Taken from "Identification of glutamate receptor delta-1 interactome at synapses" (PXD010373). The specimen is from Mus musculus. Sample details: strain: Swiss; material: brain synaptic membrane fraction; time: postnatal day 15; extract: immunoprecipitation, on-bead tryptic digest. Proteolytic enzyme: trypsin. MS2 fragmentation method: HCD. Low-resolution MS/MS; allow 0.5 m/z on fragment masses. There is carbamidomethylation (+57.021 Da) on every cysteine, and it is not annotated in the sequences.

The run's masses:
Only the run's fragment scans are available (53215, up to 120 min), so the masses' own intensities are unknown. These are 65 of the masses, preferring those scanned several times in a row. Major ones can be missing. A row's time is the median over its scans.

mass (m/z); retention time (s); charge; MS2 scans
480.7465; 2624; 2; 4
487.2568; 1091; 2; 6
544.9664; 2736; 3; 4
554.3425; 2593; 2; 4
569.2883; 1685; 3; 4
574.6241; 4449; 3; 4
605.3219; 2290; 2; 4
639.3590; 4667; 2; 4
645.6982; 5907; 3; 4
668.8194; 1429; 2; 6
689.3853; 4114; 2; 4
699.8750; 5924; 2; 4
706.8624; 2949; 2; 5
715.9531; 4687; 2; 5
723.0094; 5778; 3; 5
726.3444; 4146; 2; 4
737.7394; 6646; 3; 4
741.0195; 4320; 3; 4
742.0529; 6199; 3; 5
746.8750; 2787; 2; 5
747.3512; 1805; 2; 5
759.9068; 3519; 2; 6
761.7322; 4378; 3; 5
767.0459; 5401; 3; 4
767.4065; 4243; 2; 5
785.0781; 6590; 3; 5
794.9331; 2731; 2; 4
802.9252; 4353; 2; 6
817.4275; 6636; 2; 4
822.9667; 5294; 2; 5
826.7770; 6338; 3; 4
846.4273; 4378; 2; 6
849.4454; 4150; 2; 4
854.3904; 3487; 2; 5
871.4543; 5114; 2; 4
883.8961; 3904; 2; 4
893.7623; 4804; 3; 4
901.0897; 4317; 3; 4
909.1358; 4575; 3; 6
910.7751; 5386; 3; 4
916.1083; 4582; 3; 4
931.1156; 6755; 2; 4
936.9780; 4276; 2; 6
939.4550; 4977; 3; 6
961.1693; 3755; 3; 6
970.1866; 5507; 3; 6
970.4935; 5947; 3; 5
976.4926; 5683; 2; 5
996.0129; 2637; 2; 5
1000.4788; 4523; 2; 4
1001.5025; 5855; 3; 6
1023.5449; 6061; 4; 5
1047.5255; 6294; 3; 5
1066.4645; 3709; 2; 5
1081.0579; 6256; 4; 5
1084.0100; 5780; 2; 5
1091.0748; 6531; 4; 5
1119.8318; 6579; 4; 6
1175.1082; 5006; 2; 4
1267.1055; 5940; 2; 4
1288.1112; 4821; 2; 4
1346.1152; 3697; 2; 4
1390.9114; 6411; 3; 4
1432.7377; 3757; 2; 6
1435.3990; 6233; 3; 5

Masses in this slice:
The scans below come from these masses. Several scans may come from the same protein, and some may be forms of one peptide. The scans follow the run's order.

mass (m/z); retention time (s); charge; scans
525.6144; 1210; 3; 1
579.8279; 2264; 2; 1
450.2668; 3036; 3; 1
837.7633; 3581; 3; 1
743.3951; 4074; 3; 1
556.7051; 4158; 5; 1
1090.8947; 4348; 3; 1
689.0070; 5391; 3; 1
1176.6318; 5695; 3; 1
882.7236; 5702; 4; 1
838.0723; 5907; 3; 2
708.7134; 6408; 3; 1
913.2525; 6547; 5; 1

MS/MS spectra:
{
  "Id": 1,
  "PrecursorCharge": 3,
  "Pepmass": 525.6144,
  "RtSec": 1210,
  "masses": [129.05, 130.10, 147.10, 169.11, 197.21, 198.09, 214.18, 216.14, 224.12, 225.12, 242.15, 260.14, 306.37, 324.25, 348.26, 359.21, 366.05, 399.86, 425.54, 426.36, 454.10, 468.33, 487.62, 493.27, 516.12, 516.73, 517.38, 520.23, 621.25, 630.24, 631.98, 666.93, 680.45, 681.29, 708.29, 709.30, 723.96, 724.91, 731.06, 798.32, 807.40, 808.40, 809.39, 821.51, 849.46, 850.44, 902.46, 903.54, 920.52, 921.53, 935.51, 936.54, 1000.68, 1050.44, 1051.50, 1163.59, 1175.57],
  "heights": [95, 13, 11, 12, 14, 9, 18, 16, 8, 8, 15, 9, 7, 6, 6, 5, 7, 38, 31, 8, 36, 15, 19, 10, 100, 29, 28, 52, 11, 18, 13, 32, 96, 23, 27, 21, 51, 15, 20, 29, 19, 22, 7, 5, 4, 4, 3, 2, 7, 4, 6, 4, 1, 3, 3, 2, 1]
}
Peak identities: no assignments
Peptide candidates: unassigned

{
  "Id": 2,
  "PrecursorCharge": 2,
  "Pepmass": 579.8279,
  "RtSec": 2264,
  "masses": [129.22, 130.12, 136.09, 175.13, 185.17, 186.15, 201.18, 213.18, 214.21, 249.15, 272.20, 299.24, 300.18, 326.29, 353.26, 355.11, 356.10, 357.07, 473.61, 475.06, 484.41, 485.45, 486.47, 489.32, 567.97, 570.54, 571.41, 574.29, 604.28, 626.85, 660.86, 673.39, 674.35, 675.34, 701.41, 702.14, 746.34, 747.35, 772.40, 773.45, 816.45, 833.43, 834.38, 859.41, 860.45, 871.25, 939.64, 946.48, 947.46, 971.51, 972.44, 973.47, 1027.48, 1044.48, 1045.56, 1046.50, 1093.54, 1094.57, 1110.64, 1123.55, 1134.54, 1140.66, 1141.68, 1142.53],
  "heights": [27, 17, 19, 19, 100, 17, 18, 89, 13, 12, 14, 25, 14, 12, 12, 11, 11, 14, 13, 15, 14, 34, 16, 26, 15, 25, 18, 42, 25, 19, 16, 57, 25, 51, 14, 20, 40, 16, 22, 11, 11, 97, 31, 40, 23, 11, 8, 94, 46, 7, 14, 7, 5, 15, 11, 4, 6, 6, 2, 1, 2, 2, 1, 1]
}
Peak identities: 175.13 = y1+ | 489.32 = y4+ | 604.28 = y5+ | 675.34 = y6+ | 746.34 = y7+ | 833.43 = y8+ | 946.48 = y9+ | 1045.56 = y10+ | 213.18 = b2+ | 326.29 = b3+ | 484.41 = b5+ | 1027.48 = y10-H2O+ | 185.17 = a2+ | 747.35 = y7+ isotope | 834.38 = y8+ isotope | 947.46 = y9+ isotope | 1046.50 = y10+ isotope
Peptide candidates:
1. LVISAADSQVR (very strong)
Protein: Mediator of RNA polymerase II transcription subunit 13 (Med13, Q5SWW4)

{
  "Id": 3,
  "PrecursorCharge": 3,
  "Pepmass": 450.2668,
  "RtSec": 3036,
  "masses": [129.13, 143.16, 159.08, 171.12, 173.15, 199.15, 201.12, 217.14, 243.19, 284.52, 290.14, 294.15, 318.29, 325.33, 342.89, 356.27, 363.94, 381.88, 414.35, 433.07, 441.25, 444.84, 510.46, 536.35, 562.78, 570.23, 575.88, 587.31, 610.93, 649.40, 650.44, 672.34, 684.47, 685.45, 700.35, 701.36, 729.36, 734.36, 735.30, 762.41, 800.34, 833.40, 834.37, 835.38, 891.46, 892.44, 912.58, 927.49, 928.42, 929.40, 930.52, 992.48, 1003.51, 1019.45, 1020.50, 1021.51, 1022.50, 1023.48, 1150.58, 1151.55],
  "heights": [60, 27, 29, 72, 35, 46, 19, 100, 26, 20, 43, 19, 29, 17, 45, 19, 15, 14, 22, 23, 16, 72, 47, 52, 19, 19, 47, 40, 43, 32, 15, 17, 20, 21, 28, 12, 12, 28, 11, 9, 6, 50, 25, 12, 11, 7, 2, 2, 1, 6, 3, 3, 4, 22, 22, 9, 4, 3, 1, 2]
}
Peak identities: 294.15 = y2+ | 536.35 = y4+ | 649.40 = y5+ | 325.33 = y5++ | 217.14 = y5+++ | 762.41 = y6+ | 381.88 = y6++ | 891.46 = y7+ | 610.93 = y10++ | 587.31 = b5+ | 700.35 = b6+ | 927.49 = b8+ | 129.13 = y1-H2O+ | 1003.51 = y8-NH3+ | 199.15 = b2-NH3+ | 441.25 = b4-NH3+ | 650.44 = y5+ isotope | 701.36 = b6+ isotope | 892.44 = y7+ isotope | 928.42 = b8+ isotope
Peptide candidates:
1. KSLEELLNKFK (very strong)
Protein: Exocyst complex component 2 (Exoc2, Q9D4H1)

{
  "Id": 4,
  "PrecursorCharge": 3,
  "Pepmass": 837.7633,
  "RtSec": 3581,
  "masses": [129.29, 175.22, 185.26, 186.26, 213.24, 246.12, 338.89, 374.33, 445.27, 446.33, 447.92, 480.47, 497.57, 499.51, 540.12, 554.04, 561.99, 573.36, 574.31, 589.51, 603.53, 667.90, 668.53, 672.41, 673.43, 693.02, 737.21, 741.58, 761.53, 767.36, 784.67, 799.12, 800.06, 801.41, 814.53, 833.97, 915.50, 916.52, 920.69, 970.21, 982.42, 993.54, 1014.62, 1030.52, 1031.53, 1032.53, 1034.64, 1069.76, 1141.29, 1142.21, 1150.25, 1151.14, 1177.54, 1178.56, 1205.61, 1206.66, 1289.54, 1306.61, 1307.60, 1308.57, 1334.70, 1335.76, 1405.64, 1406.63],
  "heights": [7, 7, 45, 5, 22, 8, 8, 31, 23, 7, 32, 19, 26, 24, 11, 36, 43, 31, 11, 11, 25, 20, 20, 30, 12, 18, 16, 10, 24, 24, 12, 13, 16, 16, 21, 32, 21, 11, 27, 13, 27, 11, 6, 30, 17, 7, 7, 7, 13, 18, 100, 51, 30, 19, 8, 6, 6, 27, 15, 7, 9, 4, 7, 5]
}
Peak identities: 175.22 = y1+ | 246.12 = y2+ | 374.33 = y4+ | 445.27 = y5+ | 573.36 = y6+ | 672.41 = y7+ | 801.41 = y8+ | 915.50 = y9+ | 1030.52 = y10+ | 1177.54 = y11+ | 589.51 = y11++ | 1306.61 = y12+ | 1405.64 = y13+ | 1150.25 = y21++ | 767.36 = y21+++ | 800.06 = y22+++ | 213.24 = b2+ | 480.47 = b9++ | 554.04 = b10++ | 1205.61 = b11+ | 603.53 = b11++ | 1334.70 = b12+ | 667.90 = b12++ | 741.58 = b13++ | 799.12 = b14++ | 920.69 = b16++ | 970.21 = b17++ | 1069.76 = b19++ | 1289.54 = y12-NH3+ | 1141.29 = y21-H2O++ | 185.26 = a2+ | 446.33 = y5+ isotope | 574.31 = y6+ isotope | 673.43 = y7+ isotope | 916.52 = y9+ isotope | 1031.53 = y10+ isotope | 1178.56 = y11+ isotope | 1206.66 = b11+ isotope | 1307.60 = y12+ isotope | 1335.76 = b12+ isotope | 1406.63 = y13+ isotope
Peptide candidates:
1. LVPGRHDIAFVEFDNEVQAGAAR (very strong)
Protein: U1 small nuclear ribonucleoprotein A (Snrpa, Q62189)

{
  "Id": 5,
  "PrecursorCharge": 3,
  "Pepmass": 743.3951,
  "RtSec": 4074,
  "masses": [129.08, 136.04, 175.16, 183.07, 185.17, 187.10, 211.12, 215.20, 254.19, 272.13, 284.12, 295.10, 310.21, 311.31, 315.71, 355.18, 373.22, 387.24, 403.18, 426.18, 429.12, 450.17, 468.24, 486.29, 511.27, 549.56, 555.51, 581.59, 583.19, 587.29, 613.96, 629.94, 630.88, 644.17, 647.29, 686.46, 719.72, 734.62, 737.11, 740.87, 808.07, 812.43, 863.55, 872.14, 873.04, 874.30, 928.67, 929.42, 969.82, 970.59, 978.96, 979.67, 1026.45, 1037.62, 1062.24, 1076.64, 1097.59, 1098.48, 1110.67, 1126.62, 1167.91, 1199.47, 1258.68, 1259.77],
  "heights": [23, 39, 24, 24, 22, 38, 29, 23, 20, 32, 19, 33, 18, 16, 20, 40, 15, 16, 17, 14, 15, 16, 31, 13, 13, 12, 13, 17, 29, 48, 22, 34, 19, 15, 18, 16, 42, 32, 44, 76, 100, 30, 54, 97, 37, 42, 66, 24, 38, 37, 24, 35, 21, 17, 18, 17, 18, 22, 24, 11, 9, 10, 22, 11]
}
Peak identities: 175.16 = y1+ | 403.18 = y3+ | 644.17 = y5+ | 1258.68 = y11+ | 629.94 = y11++ | 808.07 = y15++ | 872.14 = y16++ | 928.67 = y17++ | 373.22 = b4+ | 486.29 = b5+ | 355.18 = b4-H2O+ | 468.24 = b5-H2O+ | 254.19 = y2-H2O+ or b3-H2O+ | 272.13 = y2+ or b3+ | 686.46 = y12++ or b14++ | 978.96 = y18++ or b19++ | 1026.45 = y9-NH3+ or y19-H2O++ | 1259.77 = y11+ isotope
Peptide candidates:
1. GTLTLQGDALSQADVNLKMPR (very strong)
Protein: Protein rogdi homolog (Rogdi, Q3TDK6)

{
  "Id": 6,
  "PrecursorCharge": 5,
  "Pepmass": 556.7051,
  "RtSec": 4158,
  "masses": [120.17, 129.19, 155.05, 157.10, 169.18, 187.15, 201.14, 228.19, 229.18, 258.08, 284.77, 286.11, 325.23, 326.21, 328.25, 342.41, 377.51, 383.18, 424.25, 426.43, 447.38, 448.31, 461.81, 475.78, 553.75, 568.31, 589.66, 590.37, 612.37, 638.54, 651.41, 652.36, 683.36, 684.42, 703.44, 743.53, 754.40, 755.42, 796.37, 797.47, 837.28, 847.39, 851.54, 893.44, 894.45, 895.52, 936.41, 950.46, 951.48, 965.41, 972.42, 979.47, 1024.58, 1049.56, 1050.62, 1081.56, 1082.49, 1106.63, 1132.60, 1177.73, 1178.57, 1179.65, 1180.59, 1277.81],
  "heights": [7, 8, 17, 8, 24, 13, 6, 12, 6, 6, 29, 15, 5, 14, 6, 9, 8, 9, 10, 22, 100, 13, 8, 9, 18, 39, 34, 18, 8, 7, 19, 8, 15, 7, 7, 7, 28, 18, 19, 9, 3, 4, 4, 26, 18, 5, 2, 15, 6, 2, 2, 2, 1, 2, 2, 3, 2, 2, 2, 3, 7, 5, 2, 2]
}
Peak identities: 568.31 = y5+ | 284.77 = y5++ | 796.37 = y7+ | 893.44 = y8+ | 447.38 = y8++ | 1024.58 = y9+ | 1081.56 = y10+ | 1178.57 = y11+ | 612.37 = b7+ | 683.36 = b8+ | 342.41 = b8++ | 754.40 = b9+ | 851.54 = b10+ | 426.43 = b10++ | 950.46 = b11+ | 475.78 = b11++ | 1049.56 = b12+ | 1106.63 = b13+ | 553.75 = b13++ | 1177.73 = b14+ | 589.66 = b14++ | 157.10 = y1-H2O+ | 325.23 = y3-H2O+ | 326.21 = y3-NH3+ | 684.42 = b8+ isotope | 797.47 = y7+ isotope | 894.45 = y8+ isotope | 951.48 = b11+ isotope | 1050.62 = b12+ isotope | 1082.49 = y10+ isotope | 1179.65 = y11+ isotope
Peptide candidates:
1. KAVQGGAAAPVVGAVQPVPGMPPMPQAPR with an M+1 precursor (very strong)
Protein: U1 small nuclear ribonucleoprotein A (Snrpa, Q62189)

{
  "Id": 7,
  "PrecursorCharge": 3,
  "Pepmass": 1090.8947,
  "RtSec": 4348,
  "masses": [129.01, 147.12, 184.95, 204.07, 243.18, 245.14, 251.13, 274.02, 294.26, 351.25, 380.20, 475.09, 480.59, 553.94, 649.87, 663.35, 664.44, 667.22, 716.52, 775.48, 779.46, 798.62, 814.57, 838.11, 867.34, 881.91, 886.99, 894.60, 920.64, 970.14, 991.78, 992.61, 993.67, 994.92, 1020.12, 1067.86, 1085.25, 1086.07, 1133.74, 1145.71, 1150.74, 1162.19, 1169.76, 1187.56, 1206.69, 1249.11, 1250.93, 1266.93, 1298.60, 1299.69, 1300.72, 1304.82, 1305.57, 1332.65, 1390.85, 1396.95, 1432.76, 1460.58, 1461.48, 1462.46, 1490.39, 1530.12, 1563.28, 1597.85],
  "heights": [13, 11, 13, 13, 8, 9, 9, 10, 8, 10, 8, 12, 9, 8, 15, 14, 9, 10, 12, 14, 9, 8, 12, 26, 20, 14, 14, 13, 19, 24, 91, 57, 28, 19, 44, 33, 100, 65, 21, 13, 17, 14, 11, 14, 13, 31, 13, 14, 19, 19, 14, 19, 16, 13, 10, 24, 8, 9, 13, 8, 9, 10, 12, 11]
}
Relative to scan 4, this peptide measures about 759.39 Da heavier. Recurring here: that scan's b9++, b10++, b16++ and b17++. Moved by the same mass, divided by the ion's charge: scan 4's y6+ to 1332.65 (y13+ here), y21++ to 1530.12 (y28++ here), y21+++ to 1020.12 (y28+++ here).
Peak identities: 147.12 = y1+ | 294.26 = y2+ | 351.25 = y3+ | 663.35 = y6+ | 1332.65 = y13+ | 838.11 = y16++ | 1249.11 = y23++ | 1530.12 = y28++ | 1020.12 = y28+++ | 775.48 = b7+ | 480.59 = b9++ | 553.94 = b10++ | 920.64 = b16++ | 970.14 = b17++ | 1304.82 = b24++ | 1396.95 = b26++ | 1460.58 = b27++ | 1563.28 = b29++ | 129.01 = y1-H2O+ | 716.52 = y14++ or y20-H2O+++ | 1133.74 = y11+ or b21++ | 1187.56 = y12-NH3+ or b11-H2O+ | 1085.25 = p-H2O+++
Peptide candidates:
1. LVPGRHDIAFVEFDNEVQAGAARDALQGFK (strong)
Protein: U1 small nuclear ribonucleoprotein A (Snrpa, Q62189)

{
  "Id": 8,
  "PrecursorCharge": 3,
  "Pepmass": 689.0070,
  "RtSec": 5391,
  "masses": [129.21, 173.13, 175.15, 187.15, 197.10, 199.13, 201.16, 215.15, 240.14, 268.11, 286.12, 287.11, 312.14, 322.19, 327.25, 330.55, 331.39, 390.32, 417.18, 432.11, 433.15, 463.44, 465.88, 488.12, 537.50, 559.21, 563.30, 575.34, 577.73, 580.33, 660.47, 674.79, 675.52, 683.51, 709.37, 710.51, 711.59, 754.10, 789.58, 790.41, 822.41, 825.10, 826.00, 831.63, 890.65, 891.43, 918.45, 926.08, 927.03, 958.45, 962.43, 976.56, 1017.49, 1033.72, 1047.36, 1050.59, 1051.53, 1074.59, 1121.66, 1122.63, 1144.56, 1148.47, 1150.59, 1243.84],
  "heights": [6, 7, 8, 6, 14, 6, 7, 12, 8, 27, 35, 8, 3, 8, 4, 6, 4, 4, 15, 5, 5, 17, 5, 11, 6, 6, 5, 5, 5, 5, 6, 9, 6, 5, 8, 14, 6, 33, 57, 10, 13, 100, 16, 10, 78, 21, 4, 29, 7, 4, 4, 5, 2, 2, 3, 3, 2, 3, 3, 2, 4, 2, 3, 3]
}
Peak identities: 175.15 = y1+ | 322.19 = y2+ | 580.33 = y4+ | 709.37 = y5+ | 822.41 = y6+ | 1148.47 = y9+ | 674.79 = y11++ | 710.51 = y12++ | 754.10 = y13++ | 789.58 = y14++ | 825.10 = y15++ | 890.65 = y16++ | 926.08 = y17++ | 976.56 = y18++ | 215.15 = b2+ | 286.12 = b3+ | 417.18 = b4+ | 488.12 = b5+ | 559.21 = b6+ | 537.50 = b11++ | 1144.56 = b12+ | 197.10 = b2-H2O+ | 268.11 = b3-H2O+ | 187.15 = a2+
Peptide candidates:
1. [Acetyl]-ATAMAASAAERAVLEEEFR (very strong)
Protein: Protein rogdi homolog (Rogdi, Q3TDK6)

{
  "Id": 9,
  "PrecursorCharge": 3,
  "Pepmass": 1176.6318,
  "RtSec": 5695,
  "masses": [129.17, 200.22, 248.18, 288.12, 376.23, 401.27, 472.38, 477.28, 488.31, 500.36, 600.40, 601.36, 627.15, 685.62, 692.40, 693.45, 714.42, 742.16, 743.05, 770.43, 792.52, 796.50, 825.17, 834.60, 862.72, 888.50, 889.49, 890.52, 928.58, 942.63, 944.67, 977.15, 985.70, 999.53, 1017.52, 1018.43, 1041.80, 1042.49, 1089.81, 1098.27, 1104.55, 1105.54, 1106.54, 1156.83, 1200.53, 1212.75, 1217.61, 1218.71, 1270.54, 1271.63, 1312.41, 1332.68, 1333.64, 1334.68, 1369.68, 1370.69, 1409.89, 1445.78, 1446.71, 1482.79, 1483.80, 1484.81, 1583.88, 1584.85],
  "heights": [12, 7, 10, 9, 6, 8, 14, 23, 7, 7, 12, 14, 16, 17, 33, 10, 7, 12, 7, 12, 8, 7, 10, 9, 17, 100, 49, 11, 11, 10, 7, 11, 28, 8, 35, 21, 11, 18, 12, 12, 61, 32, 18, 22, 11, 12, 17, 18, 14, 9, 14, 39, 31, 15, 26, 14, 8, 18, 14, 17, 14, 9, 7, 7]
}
Peak identities: 248.18 = y2+ | 376.23 = y3+ | 477.28 = y4+ | 692.40 = y6+ | 888.50 = y8+ | 1017.52 = y9+ | 1104.55 = y10+ | 1217.61 = y11+ | 1332.68 = y12+ | 1445.78 = y13+ | 288.12 = b3+ | 401.27 = b4+ | 472.38 = b5+ | 796.50 = b8+ | 1270.54 = b13+ | 1369.68 = b14+ | 685.62 = b14++ | 1482.79 = b15+ | 742.16 = b15++ | 1583.88 = b16+ | 792.52 = b16++ | 985.70 = b20++ | 1042.49 = b21++ | 1212.75 = b24++ | 129.17 = y1-H2O+ | 999.53 = y9-H2O+ | 500.36 = y9-H2O++ | 1200.53 = y11-NH3+ | 714.42 = y13-H2O++ | 1089.81 = b22-H2O++ | 1409.89 = b28-H2O++ | 600.40 = b6+ or b12++ | 693.45 = y6+ isotope | 889.49 = y8+ isotope | 1018.43 = y9+ isotope | 1105.54 = y10+ isotope | 1271.63 = b13+ isotope | 1333.64 = y12+ isotope | 1370.69 = b14+ isotope | 1446.71 = y13+ isotope | 1483.80 = b15+ isotope | 1584.85 = b16+ isotope
Peptide candidates:
1. SEAIAKPVTSNTAVLTTGLDLLDLSEPVSQTQTK (very strong)
Protein: a variant or close relative of PEX5-related protein (Pex5l, Q8C437)

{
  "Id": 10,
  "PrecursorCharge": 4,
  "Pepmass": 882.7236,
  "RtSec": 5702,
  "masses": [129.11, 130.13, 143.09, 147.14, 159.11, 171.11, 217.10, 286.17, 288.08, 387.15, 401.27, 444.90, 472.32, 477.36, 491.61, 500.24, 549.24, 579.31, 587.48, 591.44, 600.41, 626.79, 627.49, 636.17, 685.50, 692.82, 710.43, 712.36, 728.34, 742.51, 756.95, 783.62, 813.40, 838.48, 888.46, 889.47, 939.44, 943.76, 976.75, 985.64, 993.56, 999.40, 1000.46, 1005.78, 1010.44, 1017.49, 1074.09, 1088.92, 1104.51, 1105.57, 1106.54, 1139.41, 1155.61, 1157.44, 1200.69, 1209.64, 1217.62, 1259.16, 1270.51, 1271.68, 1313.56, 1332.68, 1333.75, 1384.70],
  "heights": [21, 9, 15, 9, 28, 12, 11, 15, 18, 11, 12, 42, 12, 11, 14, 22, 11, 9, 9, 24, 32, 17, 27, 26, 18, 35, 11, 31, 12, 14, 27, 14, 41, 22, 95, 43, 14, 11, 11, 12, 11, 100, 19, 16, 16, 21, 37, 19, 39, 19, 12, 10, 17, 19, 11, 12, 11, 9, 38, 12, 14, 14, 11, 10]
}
The same neutral mass as scan 9, at another charge and at about the same time. Shared peaks include that scan's b14++, b20++, y4+, y8+, y9+, y10+, y11+ and y12+.
Peak identities: 147.14 = y1+ | 477.36 = y4+ | 888.46 = y8+ | 444.90 = y8++ | 1017.49 = y9+ | 1104.51 = y10+ | 1217.62 = y11+ | 1332.68 = y12+ | 217.10 = b2+ | 288.08 = b3+ | 401.27 = b4+ | 472.32 = b5+ | 1270.51 = b13+ | 685.50 = b14++ | 985.64 = b20++ | 129.11 = y1-H2O+ | 600.41 = b12++ or b6+ | 889.47 = y8+ isotope | 1105.57 = y10+ isotope | 1271.68 = b13+ isotope | 1333.75 = y12+ isotope
Peptide candidates:
1. SEAIAKPVTSNTAVLTTGLDLLDLSEPVSQTQTK (strong)
Protein: a variant or close relative of PEX5-related protein (Pex5l, Q8C437)

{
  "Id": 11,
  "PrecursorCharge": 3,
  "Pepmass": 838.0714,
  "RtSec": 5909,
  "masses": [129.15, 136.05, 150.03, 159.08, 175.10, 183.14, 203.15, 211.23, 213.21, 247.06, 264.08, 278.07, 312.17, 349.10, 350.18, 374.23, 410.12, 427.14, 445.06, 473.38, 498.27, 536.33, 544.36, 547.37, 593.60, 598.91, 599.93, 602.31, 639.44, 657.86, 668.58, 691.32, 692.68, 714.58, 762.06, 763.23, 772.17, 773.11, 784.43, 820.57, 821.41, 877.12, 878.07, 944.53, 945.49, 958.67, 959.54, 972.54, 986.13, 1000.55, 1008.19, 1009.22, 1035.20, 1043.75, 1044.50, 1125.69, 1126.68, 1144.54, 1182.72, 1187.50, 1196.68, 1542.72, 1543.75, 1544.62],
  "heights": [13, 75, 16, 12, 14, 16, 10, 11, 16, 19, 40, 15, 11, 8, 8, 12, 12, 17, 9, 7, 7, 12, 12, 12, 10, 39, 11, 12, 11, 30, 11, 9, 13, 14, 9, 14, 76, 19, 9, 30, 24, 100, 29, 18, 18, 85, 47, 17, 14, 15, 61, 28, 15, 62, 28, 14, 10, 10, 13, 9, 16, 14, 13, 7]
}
Peak identities: 150.03 = y1+ | 264.08 = y2+ | 427.14 = y3+ | 498.27 = y4+ | 1000.55 = b8+ | 536.33 = b9++ | 593.60 = b10++ | 657.86 = b11++ | 714.58 = b12++ | 1542.72 = b13+ | 772.17 = b13++ | 820.57 = b14++ | 547.37 = b14+++ | 877.12 = b15++ | 958.67 = b16++ | 639.44 = b16+++ | 1008.19 = b17++ | 1043.75 = b18++ | 247.06 = y2-NH3+ | 410.12 = y3-NH3+ | 972.54 = a8+ | 136.05 = imm(Y) | 1543.75 = b13+ isotope
Peptide candidates:
1. MHLRDSFLADQLDPIYVAYNM (very strong)
Protein: Disco-interacting protein 2 homolog B (Dip2b, Q3UH60)

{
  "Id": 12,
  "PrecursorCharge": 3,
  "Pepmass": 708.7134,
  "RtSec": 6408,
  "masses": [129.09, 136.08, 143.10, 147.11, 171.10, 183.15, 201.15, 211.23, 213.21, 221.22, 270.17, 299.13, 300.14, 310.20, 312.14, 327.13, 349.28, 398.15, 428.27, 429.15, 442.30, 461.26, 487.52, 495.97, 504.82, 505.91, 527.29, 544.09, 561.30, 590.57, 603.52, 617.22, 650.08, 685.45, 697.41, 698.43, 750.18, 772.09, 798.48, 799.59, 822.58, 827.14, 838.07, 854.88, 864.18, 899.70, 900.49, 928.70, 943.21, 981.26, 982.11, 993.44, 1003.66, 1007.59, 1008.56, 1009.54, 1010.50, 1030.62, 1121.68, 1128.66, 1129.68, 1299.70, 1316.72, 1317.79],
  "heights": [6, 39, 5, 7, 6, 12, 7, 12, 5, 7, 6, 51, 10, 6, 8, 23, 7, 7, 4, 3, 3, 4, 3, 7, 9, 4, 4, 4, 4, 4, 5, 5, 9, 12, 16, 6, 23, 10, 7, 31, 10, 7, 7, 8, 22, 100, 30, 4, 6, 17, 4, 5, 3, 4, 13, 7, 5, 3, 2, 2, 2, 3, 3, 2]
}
Peak identities: 147.11 = y1+ | 1128.66 = y9+ | 650.08 = y11++ | 685.45 = y12++ | 750.18 = y13++ | 799.59 = y14++ | 864.18 = y15++ | 899.70 = y16++ | 981.26 = y17++ | 327.13 = b2+ | 398.15 = b3+ | 527.29 = b4+ | 129.09 = y1-H2O+ | 854.88 = y15-H2O++ | 299.13 = a2+ | 136.08 = imm(Y)
Peptide candidates:
1. YYAEVEAGIEDLRELLLK (very strong)
Protein: Exocyst complex component 2 (Exoc2, Q9D4H1)

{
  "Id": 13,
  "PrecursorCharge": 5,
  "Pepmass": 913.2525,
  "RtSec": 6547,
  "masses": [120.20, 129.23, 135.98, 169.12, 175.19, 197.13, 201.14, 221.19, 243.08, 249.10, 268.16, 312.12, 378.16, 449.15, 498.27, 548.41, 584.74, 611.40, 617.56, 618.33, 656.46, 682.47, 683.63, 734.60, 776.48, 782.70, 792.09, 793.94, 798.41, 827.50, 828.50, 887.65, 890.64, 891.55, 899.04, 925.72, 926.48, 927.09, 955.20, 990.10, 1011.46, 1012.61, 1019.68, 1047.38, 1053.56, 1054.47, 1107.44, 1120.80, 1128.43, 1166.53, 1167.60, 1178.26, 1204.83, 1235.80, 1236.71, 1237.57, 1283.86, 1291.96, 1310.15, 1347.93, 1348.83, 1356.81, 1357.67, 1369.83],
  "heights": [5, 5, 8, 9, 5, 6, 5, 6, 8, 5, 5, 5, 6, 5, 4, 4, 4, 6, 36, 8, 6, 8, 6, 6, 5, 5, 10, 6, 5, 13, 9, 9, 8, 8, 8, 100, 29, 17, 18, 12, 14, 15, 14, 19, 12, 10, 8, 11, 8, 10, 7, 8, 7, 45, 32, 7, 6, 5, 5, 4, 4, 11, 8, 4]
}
Peak identities: 175.19 = y1+ | 611.40 = y5+ | 682.47 = y6+ | 548.41 = y10++ | 1166.53 = y11+ | 734.60 = y14++ | 792.09 = y15++ | 827.50 = y16++ | 990.10 = y19++ | 249.10 = b2+ | 890.64 = b14++ | 955.20 = b15++ | 1011.46 = b16++ | 1047.38 = b17++ | 1120.80 = b18++ | 1178.26 = b19++ | 1235.80 = b20++ | 1356.81 = b22++ | 221.19 = a2+ | 925.72 = y8+ or y18++ | 120.20 = imm(F) | 135.98 = imm(Y) | 1167.60 = y11+ isotope
Peptide candidates:
1. TFLQELERYKEDNIELAFDDLEPVADDSVAAVDQASHLVR with an M+1 precursor (moderate)
2. TFLQELERYKEDNIELAFDDLEPVADDSVAAVDQ[Deamidated]ASHLVR (very weak)
Protein: Unconventional myosin-XVIIIa (Myo18a, Q9JMH9)

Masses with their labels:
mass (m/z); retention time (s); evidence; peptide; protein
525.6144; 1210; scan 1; not assigned; -
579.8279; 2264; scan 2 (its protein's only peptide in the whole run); LVISAADSQVR; Med13 (rests on one peptide)
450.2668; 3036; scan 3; KSLEELLNKFK; Exoc2
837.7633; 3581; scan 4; LVPGRHDIAFVEFDNEVQAGAAR; Snrpa
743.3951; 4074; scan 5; GTLTLQGDALSQADVNLKMPR; Rogdi
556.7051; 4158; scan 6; KAVQGGAAAPVVGAVQPVPGMPPMPQAPR with an M+1 precursor; Snrpa
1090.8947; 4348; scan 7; LVPGRHDIAFVEFDNEVQAGAARDALQGFK; Snrpa
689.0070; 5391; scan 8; [Acetyl]-ATAMAASAAERAVLEEEFR; Rogdi
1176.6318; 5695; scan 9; SEAIAKPVTSNTAVLTTGLDLLDLSEPVSQTQTK; a variant or close relative of Pex5l
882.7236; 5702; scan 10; SEAIAKPVTSNTAVLTTGLDLLDLSEPVSQTQTK; a variant or close relative of Pex5l
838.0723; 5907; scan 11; MHLRDSFLADQLDPIYVAYNM; Dip2b
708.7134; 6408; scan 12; YYAEVEAGIEDLRELLLK; Exoc2
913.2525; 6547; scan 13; TFLQELERYKEDNIELAFDDLEPVADDSVAAVDQASHLVR with an M+1 precursor (uncertain); Myo18a

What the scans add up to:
- Scans 3 and 12: 2 peptides of Exocyst complex component 2 (Exoc2, Q9D4H1). These scans cover residues 324-341 and 894-904 of its 924 residues.
- Scans 4, 6 and 7: 3 peptides of U1 small nuclear ribonucleoprotein A (Snrpa, Q62189). These scans cover residues 129-157 and 244-273 of its 287 residues.
- Scans 5 and 8: 2 peptides of Protein rogdi homolog (Rogdi, Q3TDK6). These scans cover residues 2-20 and 73-93 of its 287 residues.